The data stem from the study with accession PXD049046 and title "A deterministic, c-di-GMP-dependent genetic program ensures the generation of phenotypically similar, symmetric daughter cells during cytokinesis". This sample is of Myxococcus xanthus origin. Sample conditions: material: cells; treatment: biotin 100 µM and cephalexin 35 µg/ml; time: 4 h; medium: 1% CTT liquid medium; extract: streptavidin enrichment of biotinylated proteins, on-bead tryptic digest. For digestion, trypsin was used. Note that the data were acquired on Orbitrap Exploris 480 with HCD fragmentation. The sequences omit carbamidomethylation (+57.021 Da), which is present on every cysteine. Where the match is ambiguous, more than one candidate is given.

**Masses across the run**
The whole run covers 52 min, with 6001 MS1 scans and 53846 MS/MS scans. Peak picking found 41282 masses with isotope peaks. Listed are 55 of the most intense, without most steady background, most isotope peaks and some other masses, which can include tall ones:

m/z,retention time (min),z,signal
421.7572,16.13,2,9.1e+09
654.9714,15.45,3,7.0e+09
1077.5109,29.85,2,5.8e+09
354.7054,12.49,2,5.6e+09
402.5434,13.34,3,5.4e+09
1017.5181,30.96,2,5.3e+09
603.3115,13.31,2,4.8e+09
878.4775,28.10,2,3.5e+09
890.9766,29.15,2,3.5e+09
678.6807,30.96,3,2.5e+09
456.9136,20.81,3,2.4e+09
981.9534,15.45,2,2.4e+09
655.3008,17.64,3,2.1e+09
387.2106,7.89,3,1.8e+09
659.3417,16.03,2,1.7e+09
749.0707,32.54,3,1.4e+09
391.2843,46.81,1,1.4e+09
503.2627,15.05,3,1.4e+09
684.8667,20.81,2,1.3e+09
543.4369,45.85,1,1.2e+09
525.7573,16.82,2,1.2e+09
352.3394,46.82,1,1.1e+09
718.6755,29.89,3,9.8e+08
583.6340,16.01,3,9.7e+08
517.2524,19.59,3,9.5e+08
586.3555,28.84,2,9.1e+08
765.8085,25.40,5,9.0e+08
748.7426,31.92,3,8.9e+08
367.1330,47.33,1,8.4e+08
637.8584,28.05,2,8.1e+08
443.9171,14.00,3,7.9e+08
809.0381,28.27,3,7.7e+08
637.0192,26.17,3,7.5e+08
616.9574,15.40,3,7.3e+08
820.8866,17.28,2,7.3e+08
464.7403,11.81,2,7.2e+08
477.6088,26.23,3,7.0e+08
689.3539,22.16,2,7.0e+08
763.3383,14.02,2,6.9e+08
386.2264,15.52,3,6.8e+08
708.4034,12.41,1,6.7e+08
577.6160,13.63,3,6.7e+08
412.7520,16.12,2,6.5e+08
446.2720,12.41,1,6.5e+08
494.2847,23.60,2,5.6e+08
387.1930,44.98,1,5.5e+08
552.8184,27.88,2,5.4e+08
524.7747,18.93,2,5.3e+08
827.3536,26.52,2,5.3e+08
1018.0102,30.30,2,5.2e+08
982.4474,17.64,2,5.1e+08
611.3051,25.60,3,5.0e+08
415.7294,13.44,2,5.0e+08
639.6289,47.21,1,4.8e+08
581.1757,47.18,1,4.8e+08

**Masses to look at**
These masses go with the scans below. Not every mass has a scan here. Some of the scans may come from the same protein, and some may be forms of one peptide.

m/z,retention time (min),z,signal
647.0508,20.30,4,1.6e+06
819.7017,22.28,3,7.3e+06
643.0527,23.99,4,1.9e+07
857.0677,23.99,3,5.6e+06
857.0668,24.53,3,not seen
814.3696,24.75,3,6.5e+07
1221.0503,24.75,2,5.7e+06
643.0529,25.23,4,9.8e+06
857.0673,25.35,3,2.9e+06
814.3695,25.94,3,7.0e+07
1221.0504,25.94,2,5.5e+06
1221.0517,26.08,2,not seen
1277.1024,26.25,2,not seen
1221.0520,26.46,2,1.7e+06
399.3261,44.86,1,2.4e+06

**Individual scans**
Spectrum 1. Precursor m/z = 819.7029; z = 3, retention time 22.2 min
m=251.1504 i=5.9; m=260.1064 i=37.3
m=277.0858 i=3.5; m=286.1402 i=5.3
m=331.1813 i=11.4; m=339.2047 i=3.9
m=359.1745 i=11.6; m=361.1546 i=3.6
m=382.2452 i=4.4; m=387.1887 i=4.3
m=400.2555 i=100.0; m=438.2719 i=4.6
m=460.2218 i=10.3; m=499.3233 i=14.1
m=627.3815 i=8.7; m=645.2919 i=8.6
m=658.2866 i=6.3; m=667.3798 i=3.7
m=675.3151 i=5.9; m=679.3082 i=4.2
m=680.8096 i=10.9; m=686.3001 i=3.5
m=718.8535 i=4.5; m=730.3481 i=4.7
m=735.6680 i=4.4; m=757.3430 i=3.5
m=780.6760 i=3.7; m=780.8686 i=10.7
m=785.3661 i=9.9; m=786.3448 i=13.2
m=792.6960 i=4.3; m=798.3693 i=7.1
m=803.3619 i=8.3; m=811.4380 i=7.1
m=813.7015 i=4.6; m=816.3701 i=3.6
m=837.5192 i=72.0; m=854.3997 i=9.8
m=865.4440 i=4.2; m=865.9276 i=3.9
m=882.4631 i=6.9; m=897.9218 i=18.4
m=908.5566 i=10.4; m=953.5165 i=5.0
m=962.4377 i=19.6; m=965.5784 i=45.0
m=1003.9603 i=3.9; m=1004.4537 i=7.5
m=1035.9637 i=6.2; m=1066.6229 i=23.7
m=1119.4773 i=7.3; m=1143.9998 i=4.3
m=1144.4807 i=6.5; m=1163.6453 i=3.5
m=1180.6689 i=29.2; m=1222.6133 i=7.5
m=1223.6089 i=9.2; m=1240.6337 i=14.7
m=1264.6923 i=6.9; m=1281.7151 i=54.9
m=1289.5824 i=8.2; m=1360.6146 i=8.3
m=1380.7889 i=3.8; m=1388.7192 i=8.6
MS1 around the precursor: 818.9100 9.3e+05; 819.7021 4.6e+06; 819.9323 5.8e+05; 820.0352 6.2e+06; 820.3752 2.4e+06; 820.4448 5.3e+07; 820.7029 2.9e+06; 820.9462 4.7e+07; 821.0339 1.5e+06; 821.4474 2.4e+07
Interpreted peaks:
- 286.1402: b3
- 387.1887: b4
- 645.2919: y11^2
- 679.3082: y5
- 680.8096: y12^2
- 686.3001: b7-64
- 730.3481: y13^2
- 780.8686: y14^2
- 798.3693: p-64^3
- 813.7015: p-18^3
- 816.3701: y6
- 854.3997: y15^2
- 865.9276: y16-64^2
- 897.9218: y16^2
- 962.4377: y17^2
- 1003.9603: y18-64^2
- 1004.4537: y8
- 1035.9637: y18^2
- 1119.4773: y9
- 1143.9998: y20^2
- 1289.5824: y11
- 1360.6146: y12
Candidate peptides:
* VADTM[+15.9949]ESFTVAGIDSTHDEM[+15.9949]LR 0.99
Probable co-eluting peptide: GMAVTNTGAPIQVPVGK (2+), giving b3 260.1064, b4 359.1745, y4 400.2555, b5 460.2218, y5 499.3233, y6 627.3815, b7 675.3151, y8 837.5192, y9 908.5566, y10 965.5784, y11 1066.6229, y12 1180.6689, b13 1240.6337, y13 1281.7151, y14 1380.7889

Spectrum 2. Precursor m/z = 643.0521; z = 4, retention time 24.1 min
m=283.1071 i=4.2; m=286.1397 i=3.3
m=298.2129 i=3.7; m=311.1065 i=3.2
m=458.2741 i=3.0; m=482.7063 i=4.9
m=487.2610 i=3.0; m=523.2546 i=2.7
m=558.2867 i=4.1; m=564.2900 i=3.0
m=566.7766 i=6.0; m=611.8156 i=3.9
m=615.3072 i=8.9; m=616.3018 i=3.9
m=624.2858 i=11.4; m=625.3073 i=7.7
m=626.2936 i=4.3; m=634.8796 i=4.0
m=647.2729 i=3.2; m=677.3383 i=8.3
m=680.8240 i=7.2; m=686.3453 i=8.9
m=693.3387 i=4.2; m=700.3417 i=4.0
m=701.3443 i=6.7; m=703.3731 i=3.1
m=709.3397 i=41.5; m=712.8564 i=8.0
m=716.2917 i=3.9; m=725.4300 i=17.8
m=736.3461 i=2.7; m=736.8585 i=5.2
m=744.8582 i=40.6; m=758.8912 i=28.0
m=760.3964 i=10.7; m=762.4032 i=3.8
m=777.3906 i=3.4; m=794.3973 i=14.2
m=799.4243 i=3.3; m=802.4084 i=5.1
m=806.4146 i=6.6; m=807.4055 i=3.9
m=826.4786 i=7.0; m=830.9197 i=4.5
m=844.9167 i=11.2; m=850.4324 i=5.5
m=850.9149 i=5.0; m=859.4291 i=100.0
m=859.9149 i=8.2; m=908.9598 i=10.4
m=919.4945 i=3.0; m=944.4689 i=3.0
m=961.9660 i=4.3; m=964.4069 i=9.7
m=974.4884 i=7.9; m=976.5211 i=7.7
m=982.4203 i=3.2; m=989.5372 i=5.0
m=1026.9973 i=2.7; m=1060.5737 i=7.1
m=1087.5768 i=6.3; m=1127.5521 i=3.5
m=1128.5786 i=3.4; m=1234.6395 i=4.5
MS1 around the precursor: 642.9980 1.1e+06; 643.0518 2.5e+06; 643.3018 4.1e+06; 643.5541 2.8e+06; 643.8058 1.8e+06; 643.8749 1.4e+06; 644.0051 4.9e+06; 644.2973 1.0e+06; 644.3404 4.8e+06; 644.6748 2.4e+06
Interpreted peaks:
- 286.1397: b3
- 523.2546: y8^2
- 566.7766: y9^2
- 624.2858: y10^2
- 647.2729: b6
- 677.3383: y12-64^2
- 680.8240: y11^2
- 700.3417: y12-18^2
- 709.3397: y12^2
- 712.8564: y13-64^2
- 716.2917: b7-18
- 736.3461: y13-17^2
- 744.8582: y13^2
- 794.3973: y14^2
- 807.4055: y6
- 844.9167: y15^2
- 944.4689: y7
- 961.9660: y17^2
- 964.4069: b9-18
- 982.4203: b9
Candidate peptides:
* VADTMESFTVAGIDSTHDEM[+15.9949]LRK 0.99
Probable co-eluting peptide: LVGGSPANFLDVGGGANKEK (3+), giving y7 703.3731, y8 760.3964, y10 974.4884, y11 1087.5768, y12 1234.6395

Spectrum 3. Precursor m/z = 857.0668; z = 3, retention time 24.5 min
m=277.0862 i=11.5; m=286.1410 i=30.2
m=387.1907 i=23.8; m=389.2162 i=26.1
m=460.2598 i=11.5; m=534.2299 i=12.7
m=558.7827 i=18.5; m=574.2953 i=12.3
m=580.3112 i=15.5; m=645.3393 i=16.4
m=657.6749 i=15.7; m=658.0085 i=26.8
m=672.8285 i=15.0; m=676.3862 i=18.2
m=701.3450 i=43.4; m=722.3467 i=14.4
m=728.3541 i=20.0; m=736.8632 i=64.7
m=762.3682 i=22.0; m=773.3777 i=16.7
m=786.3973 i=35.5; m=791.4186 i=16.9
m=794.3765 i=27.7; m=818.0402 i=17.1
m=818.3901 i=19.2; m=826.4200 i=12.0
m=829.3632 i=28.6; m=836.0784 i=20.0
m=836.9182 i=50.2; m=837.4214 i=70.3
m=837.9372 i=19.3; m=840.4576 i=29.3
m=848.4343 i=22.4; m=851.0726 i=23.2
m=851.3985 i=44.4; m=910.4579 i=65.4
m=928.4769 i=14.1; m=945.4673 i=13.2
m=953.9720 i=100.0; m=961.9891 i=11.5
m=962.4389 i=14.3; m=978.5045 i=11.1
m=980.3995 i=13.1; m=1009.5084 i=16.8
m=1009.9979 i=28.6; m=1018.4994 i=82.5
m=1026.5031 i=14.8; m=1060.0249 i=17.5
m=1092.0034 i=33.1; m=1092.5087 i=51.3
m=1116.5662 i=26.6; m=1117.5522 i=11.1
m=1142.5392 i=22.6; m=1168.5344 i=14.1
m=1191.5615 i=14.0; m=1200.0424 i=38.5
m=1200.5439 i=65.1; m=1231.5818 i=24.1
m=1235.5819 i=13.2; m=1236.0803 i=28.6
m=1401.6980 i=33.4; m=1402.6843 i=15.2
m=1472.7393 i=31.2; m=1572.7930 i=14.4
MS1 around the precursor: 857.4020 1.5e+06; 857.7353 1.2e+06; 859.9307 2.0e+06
Relative to scan 1, the neutral mass is about 112.09 Da heavier. Shared peaks include that scan's b3 and b4. Shifted by that mass: that scan's y5 to 791.4186 (y6 here), y6 to 928.4769 (y7 here), y8 to 1116.5662 (y9 here), y9 to 1231.5818 (y10 here), y11 to 1401.6980 (y12 here).
Interpreted peaks:
- 277.0862: int. M[+15.9949]E
- 286.1410: b3
- 387.1907: b4
- 534.2299: b5
- 558.7827: y9^2
- 672.8285: y11^2
- 676.3862: y5
- 701.3450: y12^2
- 728.3541: y13-17^2
- 736.8632: y13^2
- 786.3973: y14^2
- 791.4186: y6
- 836.9182: y15^2
- 837.4214: y15^2 iso1
- 851.0726: p-18^3
- 851.3985: p-17^3
- 910.4579: y16^2
- 928.4769: y7
- 945.4673: y17-17^2
- 953.9720: y17^2
- 980.3995: b9-18
- 1009.5084: y18-18^2
- 1009.9979: y18-17^2
- 1018.4994: y18^2
- 1092.0034: y19^2
- 1092.5087: y19^2 iso1
- 1116.5662: y9
- 1142.5392: y20^2
- 1168.5344: b11
- 1191.5615: y21-17^2
- 1200.0424: y21^2
- 1200.5439: y21^2 iso1
- 1231.5818: y10
- 1235.5819: y22^2
- 1236.0803: y22^2 iso1
- 1401.6980: y12
- 1472.7393: y13
Candidate peptides:
* VADTM[+15.9949]ESFTVAGIDSTHDEMLRK 0.99

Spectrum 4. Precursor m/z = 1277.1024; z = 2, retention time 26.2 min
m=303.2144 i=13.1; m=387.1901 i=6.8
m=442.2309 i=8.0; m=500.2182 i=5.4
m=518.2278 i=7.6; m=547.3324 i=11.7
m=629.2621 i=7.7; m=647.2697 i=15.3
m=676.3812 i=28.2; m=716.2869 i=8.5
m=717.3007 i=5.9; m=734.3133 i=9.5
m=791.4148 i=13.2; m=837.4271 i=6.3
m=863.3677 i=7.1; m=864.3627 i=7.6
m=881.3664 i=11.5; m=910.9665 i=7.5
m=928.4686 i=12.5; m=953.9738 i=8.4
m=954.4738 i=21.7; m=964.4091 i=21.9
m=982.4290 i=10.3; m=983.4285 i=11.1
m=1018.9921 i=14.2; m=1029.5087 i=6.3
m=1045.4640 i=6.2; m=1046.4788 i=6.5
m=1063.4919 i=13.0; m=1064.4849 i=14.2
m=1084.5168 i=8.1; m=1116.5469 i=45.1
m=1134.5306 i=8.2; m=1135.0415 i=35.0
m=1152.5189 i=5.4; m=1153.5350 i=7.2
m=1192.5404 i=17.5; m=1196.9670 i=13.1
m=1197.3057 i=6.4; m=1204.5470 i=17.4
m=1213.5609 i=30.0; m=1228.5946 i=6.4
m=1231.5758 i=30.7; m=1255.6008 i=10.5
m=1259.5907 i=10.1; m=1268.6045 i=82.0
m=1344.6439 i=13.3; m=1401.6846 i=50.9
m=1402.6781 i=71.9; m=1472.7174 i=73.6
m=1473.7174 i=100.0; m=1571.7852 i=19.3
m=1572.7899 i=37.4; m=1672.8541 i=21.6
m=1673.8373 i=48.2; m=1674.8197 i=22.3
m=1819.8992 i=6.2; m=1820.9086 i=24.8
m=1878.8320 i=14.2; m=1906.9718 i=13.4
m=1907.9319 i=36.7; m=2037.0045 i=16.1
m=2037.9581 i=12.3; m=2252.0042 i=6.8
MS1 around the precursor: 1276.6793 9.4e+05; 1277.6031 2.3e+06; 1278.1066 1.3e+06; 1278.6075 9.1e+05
Compared with scan 3, this peptide measures about 15.99 Da lighter. Recurring here: that scan's y5, y6, y7, y9, y10, y12, y13 and y17^2. Shifted by that mass, divided by the ion's charge: that scan's y20^2 to 1134.5306.
Interpreted peaks:
- 303.2144: y2
- 387.1901: b4
- 500.2182: b5-18
- 518.2278: b5
- 547.3324: y4
- 629.2621: b6-18
- 647.2697: b6
- 676.3812: y5
- 716.2869: b7-18
- 734.3133: b7
- 791.4148: y6
- 863.3677: b8-18
- 881.3664: b8
- 928.4686: y7
- 953.9738: y17^2
- 964.4091: b9-18
- 982.4290: b9
- 983.4285: b9 iso1
- 1029.5087: y8
- 1063.4919: b10-18
- 1116.5469: y9
- 1134.5306: y20^2
- 1152.5189: b11
- 1213.5609: y10-18
- 1231.5758: y10
- 1268.6045: p-17^2
- 1344.6439: y11
- 1401.6846: y12
- 1402.6781: y12 iso1
- 1472.7174: y13
- 1473.7174: y13 iso1
- 1571.7852: y14
- 1672.8541: y15
- 1819.8992: y16
Candidate peptides:
* VADTMESFTVAGIDSTHDEMLRK 0.99

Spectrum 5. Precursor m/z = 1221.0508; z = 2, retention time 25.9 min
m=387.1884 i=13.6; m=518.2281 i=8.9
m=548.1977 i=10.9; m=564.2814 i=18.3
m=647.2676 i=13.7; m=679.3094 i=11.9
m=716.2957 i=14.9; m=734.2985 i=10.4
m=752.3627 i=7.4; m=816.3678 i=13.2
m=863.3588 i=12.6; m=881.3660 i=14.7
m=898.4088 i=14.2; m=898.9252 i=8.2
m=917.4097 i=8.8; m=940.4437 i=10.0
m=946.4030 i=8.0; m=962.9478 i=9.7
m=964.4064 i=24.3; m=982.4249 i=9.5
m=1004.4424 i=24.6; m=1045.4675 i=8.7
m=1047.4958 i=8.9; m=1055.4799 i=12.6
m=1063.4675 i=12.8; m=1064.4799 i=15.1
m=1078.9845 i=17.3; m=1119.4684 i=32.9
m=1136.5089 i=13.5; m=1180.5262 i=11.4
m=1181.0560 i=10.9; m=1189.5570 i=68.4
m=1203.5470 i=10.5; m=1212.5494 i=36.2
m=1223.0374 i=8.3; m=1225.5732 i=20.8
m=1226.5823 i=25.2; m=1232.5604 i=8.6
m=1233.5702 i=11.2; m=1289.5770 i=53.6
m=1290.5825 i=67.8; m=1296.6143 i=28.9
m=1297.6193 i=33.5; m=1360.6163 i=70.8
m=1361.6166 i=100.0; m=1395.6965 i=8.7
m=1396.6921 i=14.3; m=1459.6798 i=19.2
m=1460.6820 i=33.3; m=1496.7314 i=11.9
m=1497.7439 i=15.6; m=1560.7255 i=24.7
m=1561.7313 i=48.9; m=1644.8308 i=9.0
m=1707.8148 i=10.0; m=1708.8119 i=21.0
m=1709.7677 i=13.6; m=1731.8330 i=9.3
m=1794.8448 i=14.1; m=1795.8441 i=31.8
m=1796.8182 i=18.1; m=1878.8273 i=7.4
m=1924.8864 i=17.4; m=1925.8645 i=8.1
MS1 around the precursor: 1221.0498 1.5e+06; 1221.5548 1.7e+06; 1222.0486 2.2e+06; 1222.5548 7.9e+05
Against scan 1, the neutral mass is about 16.00 Da lighter. Recurring here: scan 1's b4, y5, y6, y8, y9, y11 and y12.
Interpreted peaks:
- 387.1884: b4
- 518.2281: b5
- 564.2814: y4
- 647.2676: b6
- 679.3094: y5
- 716.2957: b7-18
- 734.2985: b7
- 816.3678: y6
- 863.3588: b8-18
- 881.3660: b8
- 917.4097: y7
- 940.4437: y8-64
- 964.4064: b9-18
- 982.4249: b9
- 1004.4424: y8
- 1055.4799: y9-64
- 1063.4675: b10-18
- 1064.4799: b10-18 iso1
- 1119.4684: y9
- 1212.5494: p-17^2
- 1225.5732: y11-64
- 1226.5823: y11-64 iso1
- 1232.5604: y10
- 1233.5702: y10 iso1
- 1289.5770: y11
- 1290.5825: y11 iso1
- 1296.6143: y12-64
- 1297.6193: y12-64 iso1
- 1360.6163: y12
- 1361.6166: y12 iso1
- 1459.6798: y13
- 1460.6820: y13 iso1
- 1496.7314: y14-64
- 1497.7439: y14-64 iso1
- 1560.7255: y14
- 1707.8148: y15
- 1794.8448: y16
Candidate peptides:
* VADTMESFTVAGIDSTHDEM[+15.9949]LR 0.99

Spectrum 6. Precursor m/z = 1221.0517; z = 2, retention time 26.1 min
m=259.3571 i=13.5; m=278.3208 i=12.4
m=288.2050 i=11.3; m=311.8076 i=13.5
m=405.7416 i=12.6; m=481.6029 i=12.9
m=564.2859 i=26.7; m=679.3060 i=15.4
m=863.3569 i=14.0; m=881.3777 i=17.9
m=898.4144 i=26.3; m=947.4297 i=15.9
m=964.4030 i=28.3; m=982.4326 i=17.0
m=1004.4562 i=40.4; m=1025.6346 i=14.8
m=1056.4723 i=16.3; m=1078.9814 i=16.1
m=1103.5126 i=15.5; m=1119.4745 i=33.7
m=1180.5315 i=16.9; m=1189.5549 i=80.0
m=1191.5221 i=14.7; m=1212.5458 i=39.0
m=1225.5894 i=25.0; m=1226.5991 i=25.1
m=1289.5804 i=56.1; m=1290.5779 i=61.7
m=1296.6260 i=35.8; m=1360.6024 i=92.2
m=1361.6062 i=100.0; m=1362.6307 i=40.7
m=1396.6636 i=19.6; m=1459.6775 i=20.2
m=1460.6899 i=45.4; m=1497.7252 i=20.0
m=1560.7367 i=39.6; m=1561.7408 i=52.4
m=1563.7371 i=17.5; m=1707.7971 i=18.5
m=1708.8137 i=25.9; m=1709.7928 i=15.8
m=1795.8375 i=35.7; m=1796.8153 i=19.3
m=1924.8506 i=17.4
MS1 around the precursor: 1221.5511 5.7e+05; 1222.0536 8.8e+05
Same precursor as scan 5 and at about the same time. The peaks in common include that scan's y5, y8, y9, y11, y12, y13, y14 and y15.
Interpreted peaks:
- 288.2050: y2
- 564.2859: y4
- 679.3060: y5
- 863.3569: b8-18
- 881.3777: b8
- 964.4030: b9-18
- 982.4326: b9
- 1004.4562: y8
- 1119.4745: y9
- 1191.5221: b12-18
- 1212.5458: p-17^2
- 1225.5894: y11-64
- 1226.5991: y11-64 iso1
- 1289.5804: y11
- 1290.5779: y11 iso1
- 1296.6260: y12-64
- 1360.6024: y12
- 1361.6062: y12 iso1
- 1459.6775: y13
- 1560.7367: y14
- 1561.7408: y14 iso1
- 1707.7971: y15
- 1708.8137: y15 iso1
Candidate peptides:
* VADTMESFTVAGIDSTHDEM[+15.9949]LR 0.90

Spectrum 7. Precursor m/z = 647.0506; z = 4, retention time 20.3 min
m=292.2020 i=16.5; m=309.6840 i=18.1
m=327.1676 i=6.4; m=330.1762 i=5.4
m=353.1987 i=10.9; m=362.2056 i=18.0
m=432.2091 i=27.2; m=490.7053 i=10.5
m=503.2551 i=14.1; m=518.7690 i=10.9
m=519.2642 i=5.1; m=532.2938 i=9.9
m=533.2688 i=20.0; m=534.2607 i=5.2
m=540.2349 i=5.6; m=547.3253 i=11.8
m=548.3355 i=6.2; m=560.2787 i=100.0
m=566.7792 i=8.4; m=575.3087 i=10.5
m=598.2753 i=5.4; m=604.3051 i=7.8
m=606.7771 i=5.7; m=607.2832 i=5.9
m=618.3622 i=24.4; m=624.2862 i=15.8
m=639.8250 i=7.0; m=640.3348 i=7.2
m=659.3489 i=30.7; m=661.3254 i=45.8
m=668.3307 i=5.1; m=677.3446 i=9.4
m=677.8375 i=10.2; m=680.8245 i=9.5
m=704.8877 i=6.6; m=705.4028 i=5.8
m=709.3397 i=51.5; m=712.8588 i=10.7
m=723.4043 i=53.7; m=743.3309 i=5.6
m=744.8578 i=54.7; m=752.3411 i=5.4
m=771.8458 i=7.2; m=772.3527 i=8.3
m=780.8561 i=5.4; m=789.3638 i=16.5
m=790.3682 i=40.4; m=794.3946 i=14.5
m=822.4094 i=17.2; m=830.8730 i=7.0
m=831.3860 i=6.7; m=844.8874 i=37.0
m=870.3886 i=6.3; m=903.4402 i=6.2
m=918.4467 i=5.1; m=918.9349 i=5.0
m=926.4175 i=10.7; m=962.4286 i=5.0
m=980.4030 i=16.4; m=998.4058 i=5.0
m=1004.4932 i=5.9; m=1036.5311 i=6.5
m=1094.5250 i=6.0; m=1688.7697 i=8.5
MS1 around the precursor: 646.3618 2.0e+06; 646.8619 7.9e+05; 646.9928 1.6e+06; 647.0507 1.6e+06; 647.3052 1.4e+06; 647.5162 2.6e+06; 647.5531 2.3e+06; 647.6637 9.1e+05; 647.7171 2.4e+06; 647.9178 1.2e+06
Against scan 2, this peptide measures about 15.99 Da heavier. Shared peaks include scan 2's y9^2, y10^2, y11^2, y12^2, y13^2 and y14^2. Shifted by that mass: that scan's b9 to 998.4058.
Interpreted peaks:
- 566.7792: y9^2
- 624.2862: y10^2
- 677.3446: y12-64^2
- 680.8245: y11^2
- 709.3397: y12^2
- 712.8588: y13-64^2
- 744.8578: y13^2
- 790.3682: y6-17
- 794.3946: y14^2
- 918.4467: y16^2
- 980.4030: b9-18
- 998.4058: b9
Candidate peptides:
* VADTM[+15.9949]ESFTVAGIDSTHDEM[+15.9949]LRK 0.90
Probable co-eluting peptide: IKHPDAICTLEGAGATER (3+), giving y5 533.2688, y6 604.3051, y7 661.3254, y10 1004.4932

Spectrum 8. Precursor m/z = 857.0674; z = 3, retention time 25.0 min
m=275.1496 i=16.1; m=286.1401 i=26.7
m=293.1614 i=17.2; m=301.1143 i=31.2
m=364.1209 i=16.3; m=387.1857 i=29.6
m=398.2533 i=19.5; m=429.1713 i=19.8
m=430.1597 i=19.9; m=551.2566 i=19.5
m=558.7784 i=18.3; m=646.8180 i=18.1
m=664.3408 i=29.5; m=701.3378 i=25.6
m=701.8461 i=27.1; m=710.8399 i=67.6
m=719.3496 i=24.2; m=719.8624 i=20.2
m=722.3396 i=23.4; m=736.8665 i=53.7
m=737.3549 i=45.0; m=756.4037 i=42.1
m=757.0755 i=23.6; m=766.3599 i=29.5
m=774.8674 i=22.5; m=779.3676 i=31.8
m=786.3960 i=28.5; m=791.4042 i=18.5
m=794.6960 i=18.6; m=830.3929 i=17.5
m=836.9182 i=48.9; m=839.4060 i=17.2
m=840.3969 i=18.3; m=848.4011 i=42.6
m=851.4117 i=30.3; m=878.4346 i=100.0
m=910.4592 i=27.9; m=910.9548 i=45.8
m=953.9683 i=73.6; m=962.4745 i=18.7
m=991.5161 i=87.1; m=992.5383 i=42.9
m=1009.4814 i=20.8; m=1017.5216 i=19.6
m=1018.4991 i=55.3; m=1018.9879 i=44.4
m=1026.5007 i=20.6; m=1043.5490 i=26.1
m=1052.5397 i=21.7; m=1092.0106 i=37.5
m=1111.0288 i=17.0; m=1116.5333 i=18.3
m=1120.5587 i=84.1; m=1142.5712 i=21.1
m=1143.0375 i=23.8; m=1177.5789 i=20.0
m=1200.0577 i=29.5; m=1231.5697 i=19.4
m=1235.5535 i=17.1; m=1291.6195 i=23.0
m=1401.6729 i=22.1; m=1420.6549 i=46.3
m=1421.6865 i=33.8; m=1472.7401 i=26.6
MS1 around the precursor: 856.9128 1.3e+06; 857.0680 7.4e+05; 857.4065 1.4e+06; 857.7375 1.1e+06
The same precursor as scan 3 and at about the same time. The peaks in common include scan 3's y13^2, y14^2, y15^2, y16^2, y17^2, y18^2, y19^2 and y21^2.
Interpreted peaks:
- 286.1401: b3
- 387.1857: b4
- 558.7784: y9^2
- 701.3378: y12^2
- 736.8665: y13^2
- 786.3960: y14^2
- 791.4042: y6
- 836.9182: y15^2
- 910.4592: y16^2
- 910.9548: y16^2 iso1
- 953.9683: y17^2
- 1009.4814: y18-18^2
- 1018.4991: y18^2
- 1092.0106: y19^2
- 1116.5333: y9
- 1200.0577: y21^2
- 1231.5697: y10
- 1235.5535: y22^2
- 1401.6729: y12
- 1472.7401: y13
Candidate peptides:
* VADTM[+15.9949]ESFTVAGIDSTHDEMLRK 0.99

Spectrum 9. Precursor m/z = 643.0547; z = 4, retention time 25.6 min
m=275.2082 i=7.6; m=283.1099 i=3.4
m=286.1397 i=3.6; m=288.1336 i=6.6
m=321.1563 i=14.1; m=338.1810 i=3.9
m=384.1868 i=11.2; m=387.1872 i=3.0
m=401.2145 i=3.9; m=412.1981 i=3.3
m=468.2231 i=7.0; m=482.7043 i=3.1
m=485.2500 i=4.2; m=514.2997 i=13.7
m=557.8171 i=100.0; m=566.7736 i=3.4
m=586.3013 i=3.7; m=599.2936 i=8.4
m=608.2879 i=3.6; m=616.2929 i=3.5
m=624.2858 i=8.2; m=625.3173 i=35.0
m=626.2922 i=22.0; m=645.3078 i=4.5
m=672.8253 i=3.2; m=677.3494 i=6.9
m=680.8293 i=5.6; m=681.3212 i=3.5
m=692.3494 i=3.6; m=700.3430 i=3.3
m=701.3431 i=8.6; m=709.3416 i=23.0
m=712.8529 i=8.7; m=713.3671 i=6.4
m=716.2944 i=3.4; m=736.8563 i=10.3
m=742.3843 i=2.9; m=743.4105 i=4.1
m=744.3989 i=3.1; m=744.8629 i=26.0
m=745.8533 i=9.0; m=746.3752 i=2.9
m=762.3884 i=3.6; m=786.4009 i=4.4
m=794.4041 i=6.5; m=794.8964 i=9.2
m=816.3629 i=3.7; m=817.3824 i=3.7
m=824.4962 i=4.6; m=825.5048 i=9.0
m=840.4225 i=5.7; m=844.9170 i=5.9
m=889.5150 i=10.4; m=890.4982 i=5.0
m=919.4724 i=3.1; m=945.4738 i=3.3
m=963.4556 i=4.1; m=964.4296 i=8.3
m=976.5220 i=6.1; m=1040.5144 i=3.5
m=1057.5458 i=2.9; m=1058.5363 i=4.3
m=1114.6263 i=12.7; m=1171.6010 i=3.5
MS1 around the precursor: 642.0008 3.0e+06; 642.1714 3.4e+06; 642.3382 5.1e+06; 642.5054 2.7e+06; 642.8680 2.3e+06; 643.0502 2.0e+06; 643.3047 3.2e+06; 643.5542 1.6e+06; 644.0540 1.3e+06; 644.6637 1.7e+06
Same precursor as scan 2, but 2 min later. The peaks in common include scan 2's b3, y9^2, y10^2, y11^2, y12^2, y13^2 and y15^2.
Interpreted peaks:
- 286.1397: b3
- 338.1810: y5-17^2
- 387.1872: b4
- 566.7736: y9^2
- 624.2858: y10^2
- 680.8293: y11^2
- 709.3416: y12^2
- 716.2944: b7-18
- 744.8629: y13^2
- 844.9170: y15^2
Candidate peptides:
* VADTMESFTVAGIDSTHDEM[+15.9949]LRK 0.90

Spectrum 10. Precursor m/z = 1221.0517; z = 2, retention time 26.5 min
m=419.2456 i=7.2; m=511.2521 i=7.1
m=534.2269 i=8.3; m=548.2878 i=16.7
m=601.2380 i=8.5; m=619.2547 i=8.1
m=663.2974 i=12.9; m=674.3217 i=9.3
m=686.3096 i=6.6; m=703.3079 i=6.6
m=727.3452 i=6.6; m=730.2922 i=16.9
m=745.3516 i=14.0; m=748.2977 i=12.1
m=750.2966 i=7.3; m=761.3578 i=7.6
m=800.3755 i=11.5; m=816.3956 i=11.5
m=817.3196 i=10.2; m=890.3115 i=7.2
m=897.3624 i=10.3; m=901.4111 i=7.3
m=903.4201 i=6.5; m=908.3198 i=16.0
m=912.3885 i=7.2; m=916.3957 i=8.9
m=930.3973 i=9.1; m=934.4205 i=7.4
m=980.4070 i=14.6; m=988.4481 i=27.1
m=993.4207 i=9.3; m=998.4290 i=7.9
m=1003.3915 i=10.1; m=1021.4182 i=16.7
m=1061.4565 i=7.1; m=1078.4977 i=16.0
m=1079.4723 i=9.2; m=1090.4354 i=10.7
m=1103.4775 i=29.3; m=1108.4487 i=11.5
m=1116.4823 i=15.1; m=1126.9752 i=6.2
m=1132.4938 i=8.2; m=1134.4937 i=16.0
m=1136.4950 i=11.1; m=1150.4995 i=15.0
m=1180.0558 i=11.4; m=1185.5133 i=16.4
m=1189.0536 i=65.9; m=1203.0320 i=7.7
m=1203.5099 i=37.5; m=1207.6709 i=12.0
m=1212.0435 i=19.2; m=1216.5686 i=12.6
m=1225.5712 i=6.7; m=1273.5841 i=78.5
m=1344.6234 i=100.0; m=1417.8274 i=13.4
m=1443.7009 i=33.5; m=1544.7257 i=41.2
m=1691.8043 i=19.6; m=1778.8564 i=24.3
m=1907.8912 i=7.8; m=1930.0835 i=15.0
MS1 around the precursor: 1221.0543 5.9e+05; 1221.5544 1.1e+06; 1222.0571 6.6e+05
Relative to scan 1, the neutral mass is about 16.00 Da lighter. Moved by the same mass: scan 1's y6 to 800.3755, y8 to 988.4481, y9 to 1103.4775, y11 to 1273.5841, y12 to 1344.6234.
Interpreted peaks:
- 419.2456: y3
- 534.2269: b5
- 548.2878: y4
- 750.2966: b7
- 800.3755: y6
- 897.3624: b8
- 901.4111: y7
- 934.4205: b9-64
- 980.4070: b9-18
- 988.4481: y8
- 998.4290: b9
- 1078.4977: y19^2
- 1079.4723: b10-18
- 1103.4775: y9
- 1126.9752: y20-18^2
- 1150.4995: b11-18
- 1189.0536: p-64^2
- 1212.0435: p-18^2
- 1216.5686: y10
- 1273.5841: y11
- 1344.6234: y12
- 1443.7009: y13
- 1544.7257: y14
- 1691.8043: y15
- 1778.8564: y16
- 1907.8912: y17
Candidate peptides:
* VADTM[+15.9949]ESFTVAGIDSTHDEMLR 0.99

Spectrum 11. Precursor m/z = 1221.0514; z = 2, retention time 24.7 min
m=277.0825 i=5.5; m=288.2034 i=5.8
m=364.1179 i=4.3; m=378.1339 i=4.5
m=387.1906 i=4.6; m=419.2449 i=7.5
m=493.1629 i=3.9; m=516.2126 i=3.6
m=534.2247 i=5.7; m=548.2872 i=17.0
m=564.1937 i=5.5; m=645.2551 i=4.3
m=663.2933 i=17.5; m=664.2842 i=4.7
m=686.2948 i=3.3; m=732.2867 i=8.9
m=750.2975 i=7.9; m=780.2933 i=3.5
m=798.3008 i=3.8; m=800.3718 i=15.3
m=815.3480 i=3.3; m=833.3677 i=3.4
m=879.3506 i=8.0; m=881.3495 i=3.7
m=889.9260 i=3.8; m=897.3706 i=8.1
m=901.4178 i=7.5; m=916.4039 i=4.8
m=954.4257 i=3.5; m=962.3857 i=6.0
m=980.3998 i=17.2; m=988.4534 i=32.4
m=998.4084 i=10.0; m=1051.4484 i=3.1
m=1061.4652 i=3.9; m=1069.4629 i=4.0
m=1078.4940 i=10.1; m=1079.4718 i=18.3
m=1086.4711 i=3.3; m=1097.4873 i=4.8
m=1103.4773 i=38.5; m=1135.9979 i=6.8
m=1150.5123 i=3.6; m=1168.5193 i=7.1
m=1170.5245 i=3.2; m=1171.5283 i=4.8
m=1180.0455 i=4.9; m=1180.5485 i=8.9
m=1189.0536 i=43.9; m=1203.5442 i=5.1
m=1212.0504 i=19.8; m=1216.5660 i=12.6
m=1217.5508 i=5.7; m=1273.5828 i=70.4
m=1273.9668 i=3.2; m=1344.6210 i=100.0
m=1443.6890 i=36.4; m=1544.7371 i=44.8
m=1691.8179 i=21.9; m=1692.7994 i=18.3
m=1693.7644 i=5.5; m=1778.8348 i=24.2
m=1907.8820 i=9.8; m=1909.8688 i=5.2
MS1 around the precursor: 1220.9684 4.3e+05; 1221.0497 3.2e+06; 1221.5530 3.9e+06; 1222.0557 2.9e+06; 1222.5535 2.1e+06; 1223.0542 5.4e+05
Same precursor as scan 10, but 2 min earlier. Recurring here: that scan's y11, y12, y13, y14, y15, y16, y17 and y19^2.
Interpreted peaks:
- 288.2034: y2
- 364.1179: int. DTM[+15.9949]
- 378.1339: int. TM[+15.9949]E
- 387.1906: b4
- 419.2449: y3
- 493.1629: int. DTM[+15.9949]E
- 516.2126: b5-18
- 534.2247: b5
- 548.2872: y4
- 645.2551: b6-18
- 686.2948: b7-64
- 732.2867: b7-18
- 750.2975: b7
- 800.3718: y6
- 833.3677: b8-64
- 879.3506: b8-18
- 889.9260: y16^2
- 897.3706: b8
- 901.4178: y7
- 980.3998: b9-18
- 988.4534: y8
- 998.4084: b9
- 1078.4940: y19^2
- 1079.4718: b10-18
- 1097.4873: b10
- 1103.4773: y9
- 1135.9979: y20^2
- 1150.5123: b11-18
- 1168.5193: b11
- 1171.5283: y21^2
- 1189.0536: p-64^2
- 1212.0504: p-18^2
- 1216.5660: y10
- 1273.5828: y11
- 1344.6210: y12
- 1443.6890: y13
- 1544.7371: y14
- 1691.8179: y15
- 1778.8348: y16
- 1907.8820: y17
Candidate peptides:
* VADTM[+15.9949]ESFTVAGIDSTHDEMLR 0.99

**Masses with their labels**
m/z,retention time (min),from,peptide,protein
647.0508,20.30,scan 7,VADTM[+15.9949]ESFTVAGIDSTHDEM[+15.9949]LRK,PspA/IM30 family protein (A0A7Y4HL97)
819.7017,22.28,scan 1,VADTM[+15.9949]ESFTVAGIDSTHDEM[+15.9949]LR,PspA/IM30 family protein (A0A7Y4HL97)
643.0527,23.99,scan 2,VADTMESFTVAGIDSTHDEM[+15.9949]LRK,PspA/IM30 family protein (A0A7Y4HL97)
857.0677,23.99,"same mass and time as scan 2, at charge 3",VADTMESFTVAGIDSTHDEM[+15.9949]LRK,PspA/IM30 family protein (A0A7Y4HL97)
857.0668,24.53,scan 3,VADTM[+15.9949]ESFTVAGIDSTHDEMLRK,PspA/IM30 family protein (A0A7Y4HL97)
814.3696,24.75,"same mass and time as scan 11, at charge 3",VADTM[+15.9949]ESFTVAGIDSTHDEMLR,PspA/IM30 family protein (A0A7Y4HL97)
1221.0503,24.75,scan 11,VADTM[+15.9949]ESFTVAGIDSTHDEMLR,PspA/IM30 family protein (A0A7Y4HL97)
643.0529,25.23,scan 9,VADTMESFTVAGIDSTHDEM[+15.9949]LRK,PspA/IM30 family protein (A0A7Y4HL97)
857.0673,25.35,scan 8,VADTM[+15.9949]ESFTVAGIDSTHDEMLRK,PspA/IM30 family protein (A0A7Y4HL97)
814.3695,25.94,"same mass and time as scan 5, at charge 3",VADTMESFTVAGIDSTHDEM[+15.9949]LR,PspA/IM30 family protein (A0A7Y4HL97)
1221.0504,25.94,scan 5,VADTMESFTVAGIDSTHDEM[+15.9949]LR,PspA/IM30 family protein (A0A7Y4HL97)
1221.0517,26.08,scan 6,VADTMESFTVAGIDSTHDEM[+15.9949]LR,PspA/IM30 family protein (A0A7Y4HL97)
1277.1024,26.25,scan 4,VADTMESFTVAGIDSTHDEMLRK,PspA/IM30 family protein (A0A7Y4HL97)
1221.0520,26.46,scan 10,VADTM[+15.9949]ESFTVAGIDSTHDEMLR,PspA/IM30 family protein (A0A7Y4HL97)
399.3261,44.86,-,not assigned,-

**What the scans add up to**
- Scans 1, 2, 3, 4, 5, 6, 7, 8, 9, 10 and 11: 2 peptides of PspA/IM30 family protein (HNV28_16250, A0A7Y4HL97). These scans cover residues 150-172 of its 245 residues.